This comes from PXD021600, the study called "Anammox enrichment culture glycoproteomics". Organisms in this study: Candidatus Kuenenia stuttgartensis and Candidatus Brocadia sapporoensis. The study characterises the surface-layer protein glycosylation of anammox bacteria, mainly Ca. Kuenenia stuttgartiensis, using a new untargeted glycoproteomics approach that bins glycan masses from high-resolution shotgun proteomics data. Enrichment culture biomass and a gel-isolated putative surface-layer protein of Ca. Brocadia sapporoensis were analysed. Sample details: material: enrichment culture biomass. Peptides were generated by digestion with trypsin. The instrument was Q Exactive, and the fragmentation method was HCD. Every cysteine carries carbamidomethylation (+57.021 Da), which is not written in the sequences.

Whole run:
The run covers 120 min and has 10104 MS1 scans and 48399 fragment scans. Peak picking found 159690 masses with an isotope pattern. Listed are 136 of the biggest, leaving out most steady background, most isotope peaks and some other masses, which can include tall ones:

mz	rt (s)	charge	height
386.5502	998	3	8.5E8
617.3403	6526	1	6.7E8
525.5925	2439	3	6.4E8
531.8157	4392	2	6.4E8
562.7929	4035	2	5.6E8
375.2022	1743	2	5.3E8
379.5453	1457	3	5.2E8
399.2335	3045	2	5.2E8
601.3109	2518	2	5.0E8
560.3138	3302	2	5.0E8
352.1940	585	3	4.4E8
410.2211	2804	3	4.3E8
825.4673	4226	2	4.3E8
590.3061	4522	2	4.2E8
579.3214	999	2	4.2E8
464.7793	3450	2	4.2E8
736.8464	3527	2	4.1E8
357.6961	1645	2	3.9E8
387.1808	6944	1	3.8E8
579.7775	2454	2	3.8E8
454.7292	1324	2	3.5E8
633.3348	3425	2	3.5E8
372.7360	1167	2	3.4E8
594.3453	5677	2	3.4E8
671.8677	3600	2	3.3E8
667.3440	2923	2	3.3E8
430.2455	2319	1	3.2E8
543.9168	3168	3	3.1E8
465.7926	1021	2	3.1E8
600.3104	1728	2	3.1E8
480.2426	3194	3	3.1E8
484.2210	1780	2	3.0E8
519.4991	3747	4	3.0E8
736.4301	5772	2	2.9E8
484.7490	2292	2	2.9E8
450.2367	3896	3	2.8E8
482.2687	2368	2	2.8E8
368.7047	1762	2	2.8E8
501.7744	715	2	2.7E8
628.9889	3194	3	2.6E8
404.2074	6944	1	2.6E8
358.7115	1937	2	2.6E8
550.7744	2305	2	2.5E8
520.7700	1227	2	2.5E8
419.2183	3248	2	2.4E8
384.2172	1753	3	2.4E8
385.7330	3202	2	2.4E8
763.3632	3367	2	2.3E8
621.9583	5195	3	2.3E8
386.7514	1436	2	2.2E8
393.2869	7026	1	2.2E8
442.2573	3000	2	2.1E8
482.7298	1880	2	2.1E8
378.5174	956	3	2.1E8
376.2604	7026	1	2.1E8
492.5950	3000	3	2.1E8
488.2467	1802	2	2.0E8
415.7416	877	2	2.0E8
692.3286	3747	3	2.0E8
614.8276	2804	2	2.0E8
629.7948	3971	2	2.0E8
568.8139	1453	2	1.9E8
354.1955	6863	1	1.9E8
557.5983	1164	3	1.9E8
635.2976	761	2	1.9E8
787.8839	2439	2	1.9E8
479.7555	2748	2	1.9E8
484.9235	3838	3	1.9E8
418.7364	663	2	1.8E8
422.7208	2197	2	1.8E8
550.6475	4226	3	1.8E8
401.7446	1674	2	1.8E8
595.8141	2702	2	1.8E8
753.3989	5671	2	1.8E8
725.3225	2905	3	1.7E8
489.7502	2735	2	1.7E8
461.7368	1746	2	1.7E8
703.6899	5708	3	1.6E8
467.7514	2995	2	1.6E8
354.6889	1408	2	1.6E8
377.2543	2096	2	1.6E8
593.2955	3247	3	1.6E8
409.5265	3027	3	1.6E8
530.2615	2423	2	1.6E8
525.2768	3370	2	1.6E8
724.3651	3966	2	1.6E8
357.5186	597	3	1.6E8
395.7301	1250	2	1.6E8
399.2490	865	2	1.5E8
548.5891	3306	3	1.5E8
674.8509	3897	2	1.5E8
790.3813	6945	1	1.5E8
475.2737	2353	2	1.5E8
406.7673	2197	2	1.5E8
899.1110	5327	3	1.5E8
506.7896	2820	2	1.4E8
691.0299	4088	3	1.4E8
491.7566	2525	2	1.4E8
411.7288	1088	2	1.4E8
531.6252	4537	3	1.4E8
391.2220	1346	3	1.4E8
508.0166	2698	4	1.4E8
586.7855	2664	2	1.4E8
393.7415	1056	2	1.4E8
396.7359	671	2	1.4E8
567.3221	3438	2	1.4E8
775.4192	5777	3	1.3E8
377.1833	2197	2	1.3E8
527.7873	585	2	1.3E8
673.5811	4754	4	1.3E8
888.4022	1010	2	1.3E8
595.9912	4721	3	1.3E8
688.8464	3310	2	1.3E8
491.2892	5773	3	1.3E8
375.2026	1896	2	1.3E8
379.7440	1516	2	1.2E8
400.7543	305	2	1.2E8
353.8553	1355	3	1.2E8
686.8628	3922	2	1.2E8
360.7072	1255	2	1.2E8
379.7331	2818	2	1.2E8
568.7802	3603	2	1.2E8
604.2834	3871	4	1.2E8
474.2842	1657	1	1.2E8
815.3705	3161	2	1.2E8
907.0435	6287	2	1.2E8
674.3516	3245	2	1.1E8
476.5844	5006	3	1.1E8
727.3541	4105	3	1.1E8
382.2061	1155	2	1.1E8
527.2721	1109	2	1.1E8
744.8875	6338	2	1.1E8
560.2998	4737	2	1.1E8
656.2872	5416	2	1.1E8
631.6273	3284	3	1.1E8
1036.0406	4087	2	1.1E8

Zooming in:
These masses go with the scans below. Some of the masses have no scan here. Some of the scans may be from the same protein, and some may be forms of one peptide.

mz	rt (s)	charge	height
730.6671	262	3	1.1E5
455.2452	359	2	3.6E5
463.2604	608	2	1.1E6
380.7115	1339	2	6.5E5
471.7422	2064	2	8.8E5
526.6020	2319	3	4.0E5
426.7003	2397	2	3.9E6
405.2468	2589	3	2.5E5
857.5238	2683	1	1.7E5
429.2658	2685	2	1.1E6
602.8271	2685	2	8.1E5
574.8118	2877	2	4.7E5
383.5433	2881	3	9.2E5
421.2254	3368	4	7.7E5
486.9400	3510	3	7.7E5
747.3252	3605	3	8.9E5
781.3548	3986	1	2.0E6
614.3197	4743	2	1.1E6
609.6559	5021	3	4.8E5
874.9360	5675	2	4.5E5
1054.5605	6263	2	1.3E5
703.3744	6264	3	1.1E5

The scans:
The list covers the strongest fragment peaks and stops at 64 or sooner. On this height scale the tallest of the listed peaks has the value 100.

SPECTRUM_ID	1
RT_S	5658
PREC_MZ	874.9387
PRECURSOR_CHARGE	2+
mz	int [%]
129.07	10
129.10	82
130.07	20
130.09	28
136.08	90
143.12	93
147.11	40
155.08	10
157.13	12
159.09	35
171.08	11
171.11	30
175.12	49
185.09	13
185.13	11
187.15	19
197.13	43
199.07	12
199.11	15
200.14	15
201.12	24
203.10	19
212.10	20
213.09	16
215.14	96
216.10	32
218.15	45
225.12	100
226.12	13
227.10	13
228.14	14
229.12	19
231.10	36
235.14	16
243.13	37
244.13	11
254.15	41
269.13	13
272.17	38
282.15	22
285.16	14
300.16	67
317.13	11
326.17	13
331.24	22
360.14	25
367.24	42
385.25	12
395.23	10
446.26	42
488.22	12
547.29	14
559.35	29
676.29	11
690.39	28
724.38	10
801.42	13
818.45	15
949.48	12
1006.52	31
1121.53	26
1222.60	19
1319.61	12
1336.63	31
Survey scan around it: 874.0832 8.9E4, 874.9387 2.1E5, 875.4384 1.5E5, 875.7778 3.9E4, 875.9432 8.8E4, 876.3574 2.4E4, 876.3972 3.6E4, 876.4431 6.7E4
Shortlist:
1) ELGINTDGMQMLDIAK (99%)
Annotation: {"147.11": "y(1)", "218.15": "y(2)", "331.24": "y(3)", "446.26": "y(4)", "559.35": "y(5)", "690.39": "y(6)", "818.45": "y(7)", "949.48": "y(8)", "1006.52": "y(9)", "1121.53": "y(10)", "1222.60": "y(11)", "1336.63": "y(12)", "243.13": "b(2)", "300.16": "b(3)", "129.10": "y(1)-H2O", "130.09": "y(1)-NH3", "200.14": "y(2)-H2O", "201.12": "y(2)-NH3", "801.42": "y(7)-NH3", "1319.61": "y(12)-NH3", "225.12": "b(2)-H2O", "282.15": "b(3)-H2O", "395.23": "b(4)-H2O", "215.14": "a(2)", "143.12": "internal LG-CO", "157.13": "internal IA-CO", "171.11": "internal LG", "185.13": "internal IA", "216.10": "internal NT", "228.14": "internal IN", "229.12": "internal LD", "285.16": "internal GIN", "317.13": "internal GMQ", "488.22": "internal QMLD"}

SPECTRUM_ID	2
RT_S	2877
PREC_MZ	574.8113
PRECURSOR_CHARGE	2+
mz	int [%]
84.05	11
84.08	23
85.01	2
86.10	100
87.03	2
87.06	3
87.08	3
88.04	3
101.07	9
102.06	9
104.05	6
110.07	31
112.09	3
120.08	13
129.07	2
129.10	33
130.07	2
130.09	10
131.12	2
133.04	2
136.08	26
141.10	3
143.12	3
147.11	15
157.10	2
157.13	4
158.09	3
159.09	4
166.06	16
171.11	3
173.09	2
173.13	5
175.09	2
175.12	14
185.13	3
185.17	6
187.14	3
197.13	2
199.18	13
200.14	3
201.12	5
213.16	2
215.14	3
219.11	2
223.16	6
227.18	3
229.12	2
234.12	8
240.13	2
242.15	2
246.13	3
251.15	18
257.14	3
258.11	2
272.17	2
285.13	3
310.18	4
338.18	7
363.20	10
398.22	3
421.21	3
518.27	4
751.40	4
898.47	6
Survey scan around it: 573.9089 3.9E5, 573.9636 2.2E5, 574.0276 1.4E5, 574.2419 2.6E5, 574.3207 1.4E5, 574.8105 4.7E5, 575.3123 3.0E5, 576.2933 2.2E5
Shortlist:
1) IHFAIEQYK (99%)
Annotation: {"147.11": "y(1)", "310.18": "y(2)", "751.40": "y(6)", "898.47": "y(7)", "518.27": "y(8)(2+)", "251.15": "b(2)", "398.22": "b(3)", "129.10": "y(1)-H2O", "130.09": "y(1)-NH3", "421.21": "y(3)-NH3", "223.16": "a(2)", "157.13": "internal AI-CO", "185.13": "internal AI", "219.11": "internal FA", "257.14": "internal HF-CO", "258.11": "internal EQ", "285.13": "internal HF", "84.05": "immonium E-H2O", "84.08": "immonium K-NH3", "86.10": "immonium L/I", "101.07": "immonium Q", "102.06": "immonium E", "110.07": "immonium H", "120.08": "immonium F", "136.08": "immonium Y"}

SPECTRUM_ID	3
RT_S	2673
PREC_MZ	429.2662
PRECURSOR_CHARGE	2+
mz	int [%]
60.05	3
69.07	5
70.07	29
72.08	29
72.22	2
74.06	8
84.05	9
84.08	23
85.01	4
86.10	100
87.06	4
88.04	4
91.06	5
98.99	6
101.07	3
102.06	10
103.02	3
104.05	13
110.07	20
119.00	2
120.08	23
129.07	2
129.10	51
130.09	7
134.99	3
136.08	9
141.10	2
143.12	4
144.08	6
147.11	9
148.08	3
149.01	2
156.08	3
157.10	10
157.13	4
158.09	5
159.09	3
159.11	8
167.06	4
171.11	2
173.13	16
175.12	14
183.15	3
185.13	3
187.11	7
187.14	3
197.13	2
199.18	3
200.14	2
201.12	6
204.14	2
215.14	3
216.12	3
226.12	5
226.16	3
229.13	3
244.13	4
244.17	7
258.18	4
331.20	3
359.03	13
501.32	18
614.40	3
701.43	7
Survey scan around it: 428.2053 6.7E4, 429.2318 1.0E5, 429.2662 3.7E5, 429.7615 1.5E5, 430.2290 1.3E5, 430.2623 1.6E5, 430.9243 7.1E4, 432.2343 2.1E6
Shortlist:
1) GVSIAALAR (95%)
Annotation: {"175.12": "y(1)", "501.32": "y(5)", "614.40": "y(6)", "701.43": "y(7)", "157.10": "b(2)", "244.13": "b(3)", "158.09": "y(1)-NH3", "229.13": "y(2)-NH3", "226.12": "b(3)-H2O", "129.10": "a(2)", "157.13": "internal IA-CO", "159.11": "internal VS-CO", "173.13": "internal SI-CO", "185.13": "internal IA", "187.11": "internal VS", "201.12": "internal SI", "60.05": "immonium S", "72.08": "immonium V", "86.10": "immonium L/I"}

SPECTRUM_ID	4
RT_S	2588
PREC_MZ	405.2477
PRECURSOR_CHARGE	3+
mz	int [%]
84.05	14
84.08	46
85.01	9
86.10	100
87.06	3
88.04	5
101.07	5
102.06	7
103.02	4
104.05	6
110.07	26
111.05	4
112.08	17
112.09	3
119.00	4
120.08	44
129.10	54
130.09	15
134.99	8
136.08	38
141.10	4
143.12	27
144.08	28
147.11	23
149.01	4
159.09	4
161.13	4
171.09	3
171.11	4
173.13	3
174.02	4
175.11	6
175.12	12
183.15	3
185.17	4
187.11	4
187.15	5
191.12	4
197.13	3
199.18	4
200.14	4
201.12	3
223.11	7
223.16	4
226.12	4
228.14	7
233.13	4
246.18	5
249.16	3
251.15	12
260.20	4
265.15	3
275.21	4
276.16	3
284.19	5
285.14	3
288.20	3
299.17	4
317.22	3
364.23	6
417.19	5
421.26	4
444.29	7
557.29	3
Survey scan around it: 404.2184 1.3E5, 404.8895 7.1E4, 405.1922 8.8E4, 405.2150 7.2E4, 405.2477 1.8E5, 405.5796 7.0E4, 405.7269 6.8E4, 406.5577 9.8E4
Shortlist:
1) AKDEIINLAVK (30%)
2) other (70%)
Annotation: {"147.11": "y(1)", "246.18": "y(2)", "317.22": "y(3)", "200.14": "b(2)", "557.29": "b(5)", "129.10": "y(1)-H2O", "130.09": "y(1)-NH3", "299.17": "internal NLA", "84.05": "immonium E-H2O", "84.08": "immonium K-NH3", "86.10": "immonium L/I", "87.06": "immonium N", "88.04": "immonium D", "102.06": "immonium E"}

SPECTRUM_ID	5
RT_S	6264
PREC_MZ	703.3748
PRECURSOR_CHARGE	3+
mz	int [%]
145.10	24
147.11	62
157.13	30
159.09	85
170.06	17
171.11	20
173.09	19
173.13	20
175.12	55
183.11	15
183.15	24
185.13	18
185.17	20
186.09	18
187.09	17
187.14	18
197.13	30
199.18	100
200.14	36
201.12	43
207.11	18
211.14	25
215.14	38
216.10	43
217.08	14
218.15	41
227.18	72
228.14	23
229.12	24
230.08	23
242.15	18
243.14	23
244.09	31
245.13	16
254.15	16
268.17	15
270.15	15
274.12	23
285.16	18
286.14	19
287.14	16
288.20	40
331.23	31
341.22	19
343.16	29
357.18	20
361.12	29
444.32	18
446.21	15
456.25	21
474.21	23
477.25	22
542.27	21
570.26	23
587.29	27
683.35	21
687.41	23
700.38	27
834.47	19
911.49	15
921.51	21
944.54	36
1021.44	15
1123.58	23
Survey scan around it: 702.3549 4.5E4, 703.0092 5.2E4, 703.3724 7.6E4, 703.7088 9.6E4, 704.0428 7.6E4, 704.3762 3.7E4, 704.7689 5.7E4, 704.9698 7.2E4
Shortlist:
1) LLMDNLITASDSFNEIIAK (99%)
Annotation: {"147.11": "y(1)", "218.15": "y(2)", "331.23": "y(3)", "444.32": "y(4)", "687.41": "y(6)", "834.47": "y(7)", "921.51": "y(8)", "1123.58": "y(10)", "227.18": "b(2)", "587.29": "b(5)", "700.38": "b(6)", "200.14": "y(2)-H2O", "201.12": "y(2)-NH3", "570.26": "b(5)-NH3", "683.35": "b(6)-NH3", "199.18": "a(2)", "341.22": "internal NLI", "343.16": "internal DNL", "357.18": "internal NEI", "361.12": "internal MDN", "456.25": "internal DNLI", "474.21": "internal LMDN"}

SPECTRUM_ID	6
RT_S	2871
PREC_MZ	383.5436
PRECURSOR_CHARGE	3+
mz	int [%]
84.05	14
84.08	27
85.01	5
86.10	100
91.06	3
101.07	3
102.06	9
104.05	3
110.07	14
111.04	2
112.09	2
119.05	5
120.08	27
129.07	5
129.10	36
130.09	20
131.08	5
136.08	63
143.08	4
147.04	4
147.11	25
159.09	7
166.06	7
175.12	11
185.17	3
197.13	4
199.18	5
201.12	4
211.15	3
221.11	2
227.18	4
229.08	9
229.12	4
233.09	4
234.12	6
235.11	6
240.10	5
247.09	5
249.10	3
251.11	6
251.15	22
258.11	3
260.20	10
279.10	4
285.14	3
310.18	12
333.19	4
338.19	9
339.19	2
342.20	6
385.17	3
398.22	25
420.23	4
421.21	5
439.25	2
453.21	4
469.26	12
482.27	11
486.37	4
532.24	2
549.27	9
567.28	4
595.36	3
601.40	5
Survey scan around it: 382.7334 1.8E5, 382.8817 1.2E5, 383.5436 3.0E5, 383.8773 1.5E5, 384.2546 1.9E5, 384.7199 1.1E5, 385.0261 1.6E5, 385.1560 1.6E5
Same neutral mass as scan 2, at another charge and at about the same time. Recurring here: scan 2's b(2), b(3), y(1) and y(2).
Shortlist:
1) IHFAIEQYK (99%)
Annotation: {"147.11": "y(1)", "310.18": "y(2)", "567.28": "y(4)", "251.15": "b(2)", "398.22": "b(3)", "469.26": "b(4)", "420.23": "b(7)(2+)", "129.10": "y(1)-H2O", "130.09": "y(1)-NH3", "421.21": "y(3)-NH3", "549.27": "y(4)-H2O", "240.10": "internal EQ-H2O", "258.11": "internal EQ", "285.14": "internal HF", "84.05": "immonium E-H2O", "84.08": "immonium K-NH3", "86.10": "immonium L/I", "101.07": "immonium Q", "102.06": "immonium E", "110.07": "immonium H", "120.08": "immonium F", "136.08": "immonium Y"}

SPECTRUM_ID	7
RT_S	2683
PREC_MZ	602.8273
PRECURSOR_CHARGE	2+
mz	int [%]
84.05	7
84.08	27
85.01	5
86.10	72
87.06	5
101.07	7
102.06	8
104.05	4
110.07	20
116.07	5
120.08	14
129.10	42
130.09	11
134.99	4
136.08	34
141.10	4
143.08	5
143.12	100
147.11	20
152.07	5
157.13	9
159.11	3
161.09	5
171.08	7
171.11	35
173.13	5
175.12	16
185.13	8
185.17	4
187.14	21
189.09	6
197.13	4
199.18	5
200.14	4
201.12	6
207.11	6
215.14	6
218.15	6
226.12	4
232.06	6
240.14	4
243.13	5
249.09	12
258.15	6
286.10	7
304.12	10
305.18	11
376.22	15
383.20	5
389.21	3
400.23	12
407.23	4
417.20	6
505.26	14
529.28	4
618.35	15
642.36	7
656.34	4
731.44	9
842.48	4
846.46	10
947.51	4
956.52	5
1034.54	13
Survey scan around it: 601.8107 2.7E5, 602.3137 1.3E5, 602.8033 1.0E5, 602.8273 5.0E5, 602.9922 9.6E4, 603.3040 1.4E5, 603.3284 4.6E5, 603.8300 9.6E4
Shortlist:
1) AVSTDIIEASAK (99%)
Annotation: {"147.11": "y(1)", "218.15": "y(2)", "305.18": "y(3)", "376.22": "y(4)", "505.26": "y(5)", "618.35": "y(6)", "731.44": "y(7)", "846.46": "y(8)", "947.51": "y(9)", "1034.54": "y(10)", "171.11": "b(2)", "258.15": "b(3)", "129.10": "y(1)-H2O", "130.09": "y(1)-NH3", "200.14": "y(2)-H2O", "201.12": "y(2)-NH3", "240.14": "b(3)-H2O", "143.12": "a(2)", "161.09": "internal ST-CO", "171.08": "internal ST-H2O", "189.09": "internal ST", "215.14": "internal IE-CO", "243.13": "internal IE", "286.10": "internal STD-H2O", "304.12": "internal STD", "417.20": "internal STDI", "84.05": "immonium E-H2O", "84.08": "immonium K-NH3", "86.10": "immonium L/I", "102.06": "immonium E"}

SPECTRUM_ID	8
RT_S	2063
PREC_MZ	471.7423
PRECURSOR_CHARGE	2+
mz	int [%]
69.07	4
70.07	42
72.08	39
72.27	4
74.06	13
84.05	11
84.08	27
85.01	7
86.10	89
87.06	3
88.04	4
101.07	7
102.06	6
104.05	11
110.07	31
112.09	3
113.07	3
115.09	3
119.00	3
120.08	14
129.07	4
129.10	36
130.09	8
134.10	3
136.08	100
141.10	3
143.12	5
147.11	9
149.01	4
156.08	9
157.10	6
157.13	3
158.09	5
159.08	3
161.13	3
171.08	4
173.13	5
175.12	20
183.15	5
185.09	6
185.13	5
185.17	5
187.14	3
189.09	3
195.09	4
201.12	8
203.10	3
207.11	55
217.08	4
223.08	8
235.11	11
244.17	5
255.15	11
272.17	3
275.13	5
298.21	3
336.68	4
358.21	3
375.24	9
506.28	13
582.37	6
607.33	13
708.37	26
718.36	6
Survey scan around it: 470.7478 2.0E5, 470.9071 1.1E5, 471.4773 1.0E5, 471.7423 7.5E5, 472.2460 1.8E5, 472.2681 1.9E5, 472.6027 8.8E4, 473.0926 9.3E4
Shortlist:
1) AYTTMSIR (98%)
Annotation: {"175.12": "y(1)", "375.24": "y(3)", "506.28": "y(4)", "607.33": "y(5)", "708.37": "y(6)", "235.11": "b(2)", "158.09": "y(1)-NH3", "358.21": "y(3)-NH3", "207.11": "a(2)", "173.13": "internal SI-CO", "185.09": "internal TT-H2O", "201.12": "internal SI", "203.10": "internal TT", "74.06": "immonium T", "86.10": "immonium L/I", "104.05": "immonium M", "112.09": "immonium R-NH3", "136.08": "immonium Y"}

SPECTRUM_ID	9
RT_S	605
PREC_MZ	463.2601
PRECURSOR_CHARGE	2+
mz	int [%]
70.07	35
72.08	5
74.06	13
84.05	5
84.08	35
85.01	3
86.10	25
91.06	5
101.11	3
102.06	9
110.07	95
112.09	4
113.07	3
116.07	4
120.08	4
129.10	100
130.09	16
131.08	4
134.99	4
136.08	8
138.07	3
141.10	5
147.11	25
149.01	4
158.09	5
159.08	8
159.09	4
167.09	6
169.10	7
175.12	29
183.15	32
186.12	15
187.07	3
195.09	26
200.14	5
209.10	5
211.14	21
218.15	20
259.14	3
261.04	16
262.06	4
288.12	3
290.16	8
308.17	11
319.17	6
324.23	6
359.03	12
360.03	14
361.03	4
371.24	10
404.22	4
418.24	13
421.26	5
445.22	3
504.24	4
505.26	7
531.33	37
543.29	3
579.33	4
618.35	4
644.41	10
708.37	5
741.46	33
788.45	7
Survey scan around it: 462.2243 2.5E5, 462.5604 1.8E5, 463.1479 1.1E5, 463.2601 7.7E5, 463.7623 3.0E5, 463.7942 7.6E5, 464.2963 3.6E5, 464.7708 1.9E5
Shortlist:
1) HGLLTGEAK (99%)
Annotation: {"147.11": "y(1)", "218.15": "y(2)", "404.22": "y(4)", "505.26": "y(5)", "618.35": "y(6)", "788.45": "y(8)", "195.09": "b(2)", "308.17": "b(3)", "421.26": "b(4)", "579.33": "b(6)", "708.37": "b(7)", "129.10": "y(1)-H2O", "130.09": "y(1)-NH3", "200.14": "y(2)-H2O", "167.09": "a(2)", "74.06": "immonium T", "84.05": "immonium E-H2O", "84.08": "immonium K-NH3", "86.10": "immonium L/I", "101.11": "immonium K", "102.06": "immonium E", "110.07": "immonium H"}

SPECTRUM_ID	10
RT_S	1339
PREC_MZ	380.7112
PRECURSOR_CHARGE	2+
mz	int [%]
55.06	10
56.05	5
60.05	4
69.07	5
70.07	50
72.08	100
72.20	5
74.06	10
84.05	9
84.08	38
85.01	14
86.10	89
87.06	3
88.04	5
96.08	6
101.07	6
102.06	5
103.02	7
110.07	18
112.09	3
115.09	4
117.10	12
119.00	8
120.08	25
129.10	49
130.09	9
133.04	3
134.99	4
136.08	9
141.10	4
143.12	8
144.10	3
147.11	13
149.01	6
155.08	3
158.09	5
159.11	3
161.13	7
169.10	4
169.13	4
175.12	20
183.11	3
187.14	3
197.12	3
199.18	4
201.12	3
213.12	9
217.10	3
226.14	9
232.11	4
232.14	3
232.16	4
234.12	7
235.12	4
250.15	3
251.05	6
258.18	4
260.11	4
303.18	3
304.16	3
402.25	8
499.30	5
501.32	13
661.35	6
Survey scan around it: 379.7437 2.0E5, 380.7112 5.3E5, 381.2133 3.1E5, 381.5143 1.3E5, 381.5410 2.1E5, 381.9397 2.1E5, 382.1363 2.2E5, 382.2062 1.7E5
Shortlist: unidentified

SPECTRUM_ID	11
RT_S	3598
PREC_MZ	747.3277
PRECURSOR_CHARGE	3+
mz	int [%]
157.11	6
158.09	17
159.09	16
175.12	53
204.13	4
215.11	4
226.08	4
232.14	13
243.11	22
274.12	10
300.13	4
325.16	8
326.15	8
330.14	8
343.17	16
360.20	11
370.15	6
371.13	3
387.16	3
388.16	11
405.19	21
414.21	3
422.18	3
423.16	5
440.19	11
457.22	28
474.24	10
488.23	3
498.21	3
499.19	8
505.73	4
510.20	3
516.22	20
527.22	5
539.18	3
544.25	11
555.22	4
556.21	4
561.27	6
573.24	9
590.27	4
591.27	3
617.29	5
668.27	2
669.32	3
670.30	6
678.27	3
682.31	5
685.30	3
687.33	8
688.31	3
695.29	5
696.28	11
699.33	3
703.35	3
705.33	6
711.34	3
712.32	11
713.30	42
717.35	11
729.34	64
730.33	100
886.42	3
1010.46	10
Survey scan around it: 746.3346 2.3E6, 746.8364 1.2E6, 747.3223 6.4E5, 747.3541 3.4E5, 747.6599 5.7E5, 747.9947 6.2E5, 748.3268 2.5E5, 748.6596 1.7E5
Shortlist:
1) MDNDTYIEFTPENAHESAR (60%)
2) other (40%)
Annotation: {"175.12": "y(1)", "457.22": "y(8)(2+)", "1010.46": "y(9)", "505.73": "y(9)(2+)", "157.11": "y(1)-H2O", "158.09": "y(1)-NH3", "685.30": "y(12)-H2O(2+)"}

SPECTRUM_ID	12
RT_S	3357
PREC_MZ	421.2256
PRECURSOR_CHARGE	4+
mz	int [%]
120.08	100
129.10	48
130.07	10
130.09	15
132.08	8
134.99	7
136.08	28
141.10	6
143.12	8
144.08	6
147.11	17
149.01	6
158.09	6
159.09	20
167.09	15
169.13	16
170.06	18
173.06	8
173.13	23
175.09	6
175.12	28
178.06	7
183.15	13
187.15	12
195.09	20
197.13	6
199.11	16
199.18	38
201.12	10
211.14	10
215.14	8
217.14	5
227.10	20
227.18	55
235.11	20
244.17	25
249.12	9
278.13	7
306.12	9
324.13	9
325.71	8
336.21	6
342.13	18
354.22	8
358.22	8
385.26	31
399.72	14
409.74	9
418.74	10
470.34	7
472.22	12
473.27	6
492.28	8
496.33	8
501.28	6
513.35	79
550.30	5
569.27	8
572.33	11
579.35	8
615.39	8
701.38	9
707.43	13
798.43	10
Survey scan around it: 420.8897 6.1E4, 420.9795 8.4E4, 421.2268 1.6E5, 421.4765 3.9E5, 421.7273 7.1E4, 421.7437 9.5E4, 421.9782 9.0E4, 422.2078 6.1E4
Shortlist:
1) ILMPEDFEGHPLRK (99%)
Annotation: {"147.11": "y(1)", "513.35": "y(4)", "325.71": "y(5)(2+)", "707.43": "y(6)", "354.22": "y(6)(2+)", "418.74": "y(7)(2+)", "492.28": "y(8)(2+)", "227.18": "b(2)", "358.22": "b(3)", "129.10": "y(1)-H2O", "130.09": "y(1)-NH3", "496.33": "y(4)-NH3", "409.74": "y(7)-H2O(2+)", "199.18": "a(2)", "342.13": "internal PED", "120.08": "immonium F"}

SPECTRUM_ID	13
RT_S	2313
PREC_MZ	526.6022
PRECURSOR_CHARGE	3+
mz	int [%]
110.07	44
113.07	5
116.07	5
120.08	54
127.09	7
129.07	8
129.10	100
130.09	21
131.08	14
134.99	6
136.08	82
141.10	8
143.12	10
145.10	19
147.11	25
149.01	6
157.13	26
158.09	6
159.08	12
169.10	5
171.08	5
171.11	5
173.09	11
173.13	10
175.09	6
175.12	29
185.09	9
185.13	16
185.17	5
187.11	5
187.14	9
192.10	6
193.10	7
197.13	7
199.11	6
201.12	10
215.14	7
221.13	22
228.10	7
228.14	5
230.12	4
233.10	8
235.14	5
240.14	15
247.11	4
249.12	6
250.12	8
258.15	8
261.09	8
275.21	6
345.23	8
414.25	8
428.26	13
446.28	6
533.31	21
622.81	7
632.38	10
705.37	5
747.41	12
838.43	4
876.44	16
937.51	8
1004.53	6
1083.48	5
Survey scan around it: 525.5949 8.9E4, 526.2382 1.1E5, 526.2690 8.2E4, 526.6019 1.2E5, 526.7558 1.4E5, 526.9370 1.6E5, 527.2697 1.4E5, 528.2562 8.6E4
Shortlist:
1) LAMEEKEDVSTAVR (99%)
Annotation: {"175.12": "y(1)", "345.23": "y(3)", "446.28": "y(4)", "533.31": "y(5)", "632.38": "y(6)", "747.41": "y(7)", "876.44": "y(8)", "185.13": "b(2)", "158.09": "y(1)-NH3", "428.26": "y(4)-H2O", "622.81": "y(11)-H2O(2+)", "157.13": "a(2)"}

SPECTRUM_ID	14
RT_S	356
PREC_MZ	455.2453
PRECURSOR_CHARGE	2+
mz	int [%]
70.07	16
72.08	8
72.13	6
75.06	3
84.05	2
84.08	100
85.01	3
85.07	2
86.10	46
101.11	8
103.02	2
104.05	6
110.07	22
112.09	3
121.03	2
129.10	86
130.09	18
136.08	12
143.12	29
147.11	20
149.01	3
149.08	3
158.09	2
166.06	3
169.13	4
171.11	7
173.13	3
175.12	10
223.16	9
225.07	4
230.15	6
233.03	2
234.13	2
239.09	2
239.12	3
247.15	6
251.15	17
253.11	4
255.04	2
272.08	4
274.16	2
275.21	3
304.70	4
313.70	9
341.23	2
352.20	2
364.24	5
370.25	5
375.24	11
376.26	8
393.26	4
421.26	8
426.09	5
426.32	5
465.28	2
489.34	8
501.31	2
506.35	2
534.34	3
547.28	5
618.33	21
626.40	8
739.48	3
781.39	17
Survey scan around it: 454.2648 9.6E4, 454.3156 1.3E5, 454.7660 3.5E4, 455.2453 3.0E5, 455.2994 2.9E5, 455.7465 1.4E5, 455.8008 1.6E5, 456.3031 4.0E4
Shortlist:
1) KYAGDSLR (90%)
Annotation: {"175.12": "y(1)", "375.24": "y(3)", "547.28": "y(5)", "618.33": "y(6)", "781.39": "y(7)", "158.09": "y(1)-NH3", "274.16": "b(2)-H2O", "101.11": "a(1)", "84.08": "immonium K-NH3", "86.10": "immonium L/I", "112.09": "immonium R-NH3", "136.08": "immonium Y"}
Probably co-isolated: GIIHITKK, 2+, precursor 455.30. Ions: y(1) 147.11, b(2) 171.11, y(2) 275.21, y(3) 376.26, b(4) 421.26, y(4) 489.34, y(5) 626.40, y(6) 739.48

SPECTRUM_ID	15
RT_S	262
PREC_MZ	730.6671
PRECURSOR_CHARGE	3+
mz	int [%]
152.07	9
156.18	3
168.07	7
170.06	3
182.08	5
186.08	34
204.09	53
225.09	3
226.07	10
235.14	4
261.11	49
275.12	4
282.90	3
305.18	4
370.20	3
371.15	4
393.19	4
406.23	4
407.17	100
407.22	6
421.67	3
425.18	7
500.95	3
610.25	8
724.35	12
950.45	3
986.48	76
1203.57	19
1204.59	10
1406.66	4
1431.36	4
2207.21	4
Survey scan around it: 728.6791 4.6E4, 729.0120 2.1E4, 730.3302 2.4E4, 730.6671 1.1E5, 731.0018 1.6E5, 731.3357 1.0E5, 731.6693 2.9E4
Shortlist: unknown

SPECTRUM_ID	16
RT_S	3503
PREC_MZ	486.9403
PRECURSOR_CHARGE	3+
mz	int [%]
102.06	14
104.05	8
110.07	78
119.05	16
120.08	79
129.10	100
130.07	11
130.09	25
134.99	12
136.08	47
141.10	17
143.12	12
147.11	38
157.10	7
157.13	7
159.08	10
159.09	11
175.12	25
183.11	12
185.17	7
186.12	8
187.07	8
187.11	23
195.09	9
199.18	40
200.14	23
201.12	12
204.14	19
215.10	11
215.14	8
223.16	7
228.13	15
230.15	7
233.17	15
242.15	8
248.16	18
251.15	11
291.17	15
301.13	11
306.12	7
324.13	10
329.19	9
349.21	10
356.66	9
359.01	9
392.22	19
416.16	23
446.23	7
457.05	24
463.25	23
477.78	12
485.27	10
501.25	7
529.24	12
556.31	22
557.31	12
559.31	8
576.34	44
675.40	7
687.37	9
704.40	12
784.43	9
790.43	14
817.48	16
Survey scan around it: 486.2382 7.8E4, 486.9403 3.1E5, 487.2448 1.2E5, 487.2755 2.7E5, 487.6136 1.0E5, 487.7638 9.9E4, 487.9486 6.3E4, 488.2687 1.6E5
Shortlist:
1) LLDYHIQAITSGK (98%)
Annotation: {"147.11": "y(1)", "204.14": "y(2)", "291.17": "y(3)", "392.22": "y(4)", "576.34": "y(6)", "704.40": "y(7)", "817.48": "y(8)", "477.78": "y(9)(2+)", "559.31": "y(10)(2+)", "129.10": "y(1)-H2O", "130.09": "y(1)-NH3", "186.12": "y(2)-H2O", "187.11": "y(2)-NH3", "687.37": "y(7)-NH3", "199.18": "a(2)", "416.16": "internal DYH", "529.24": "internal LDYH", "110.07": "immonium H", "136.08": "immonium Y"}

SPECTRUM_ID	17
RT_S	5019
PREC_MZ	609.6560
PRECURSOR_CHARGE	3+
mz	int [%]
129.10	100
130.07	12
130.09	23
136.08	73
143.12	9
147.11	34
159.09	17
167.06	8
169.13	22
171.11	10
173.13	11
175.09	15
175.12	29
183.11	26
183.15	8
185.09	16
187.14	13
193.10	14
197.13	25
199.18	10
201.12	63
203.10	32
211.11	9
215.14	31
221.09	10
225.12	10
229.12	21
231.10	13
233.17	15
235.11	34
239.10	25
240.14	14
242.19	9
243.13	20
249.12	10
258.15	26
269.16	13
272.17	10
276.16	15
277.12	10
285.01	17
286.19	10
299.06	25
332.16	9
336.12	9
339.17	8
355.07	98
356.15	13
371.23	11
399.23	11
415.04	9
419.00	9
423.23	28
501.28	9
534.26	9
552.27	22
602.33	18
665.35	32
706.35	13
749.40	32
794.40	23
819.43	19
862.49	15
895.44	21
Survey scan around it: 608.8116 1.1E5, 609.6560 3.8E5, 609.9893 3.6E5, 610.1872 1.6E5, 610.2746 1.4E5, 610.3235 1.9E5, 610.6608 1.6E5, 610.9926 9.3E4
Shortlist:
1) IKELGYDLTEIEFEK (99%)
Annotation: {"147.11": "y(1)", "276.16": "y(2)", "423.23": "y(3)", "552.27": "y(4)", "665.35": "y(5)", "794.40": "y(6)", "895.44": "y(7)", "242.19": "b(2)", "371.23": "b(3)", "819.43": "b(7)", "129.10": "y(1)-H2O", "130.09": "y(1)-NH3", "258.15": "y(2)-H2O", "130.07": "y(2)-NH3(2+)", "534.26": "y(4)-H2O", "336.12": "internal GYD", "136.08": "immonium Y"}

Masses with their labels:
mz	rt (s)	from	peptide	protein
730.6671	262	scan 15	not assigned	-
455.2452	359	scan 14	KYAGDSLR	acsA
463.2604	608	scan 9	HGLLTGEAK	acsA
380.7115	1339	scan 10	not assigned	-
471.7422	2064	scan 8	AYTTMSIR	Ribbon-helix-helix protein CopG domain-containing protein (A0A6G7GJ11)
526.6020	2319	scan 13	LAMEEKEDVSTAVR	Ribbon-helix-helix protein CopG domain-containing protein (A0A6G7GJ11)
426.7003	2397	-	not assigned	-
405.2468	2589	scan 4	AKDEIINLAVK (only a guess)	leuA, if the peptide is right
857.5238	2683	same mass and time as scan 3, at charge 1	GVSIAALAR	leuA
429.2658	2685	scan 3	GVSIAALAR	leuA
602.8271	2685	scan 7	AVSTDIIEASAK	leuA
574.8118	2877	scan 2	IHFAIEQYK	Ribbon-helix-helix protein CopG domain-containing protein (A0A6G7GJ11)
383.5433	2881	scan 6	IHFAIEQYK	Ribbon-helix-helix protein CopG domain-containing protein (A0A6G7GJ11)
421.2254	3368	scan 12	ILMPEDFEGHPLRK	nuoC
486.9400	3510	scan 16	LLDYHIQAITSGK	leuA
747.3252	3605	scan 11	MDNDTYIEFTPENAHESAR (uncertain)	acsA, if the peptide is right
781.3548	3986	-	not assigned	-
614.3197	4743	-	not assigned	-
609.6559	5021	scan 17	IKELGYDLTEIEFEK	leuA
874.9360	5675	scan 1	ELGINTDGMQMLDIAK	acsA
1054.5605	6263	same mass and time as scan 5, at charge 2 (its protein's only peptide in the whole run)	LLMDNLITASDSFNEIIAK	Mce/MlaD domain-containing protein (A0A2C9CHS8) (rests on one peptide)
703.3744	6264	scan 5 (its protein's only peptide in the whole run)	LLMDNLITASDSFNEIIAK	Mce/MlaD domain-containing protein (A0A2C9CHS8) (rests on one peptide)

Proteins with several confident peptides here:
- Scans 1, 9 and 14: 3 peptides of Carbon monoxide dehydrogenase (acsA, Q1Q5S7, Kuenenia stuttgartiensis). These scans cover residues 152-167 and 509-525 of its 658 residues. Scan 11 may belong here too.
- Scans 2, 6, 8 and 13: 3 peptides of Ribbon-helix-helix protein CopG domain-containing protein (KsCSTR_02310, A0A6G7GJ11, Kuenenia stuttgartiensis). These scans cover residues 2-9, 21-34 and 42-50 of its 99 residues.
- Scans 3, 7, 16 and 17: 4 peptides of 2-isopropylmalate synthase (leuA, Q1Q0M4, Kuenenia stuttgartiensis). These scans cover residues 66-74, 340-354, 445-457 and 478-489 of its 501 residues. Scan 4 may belong here too.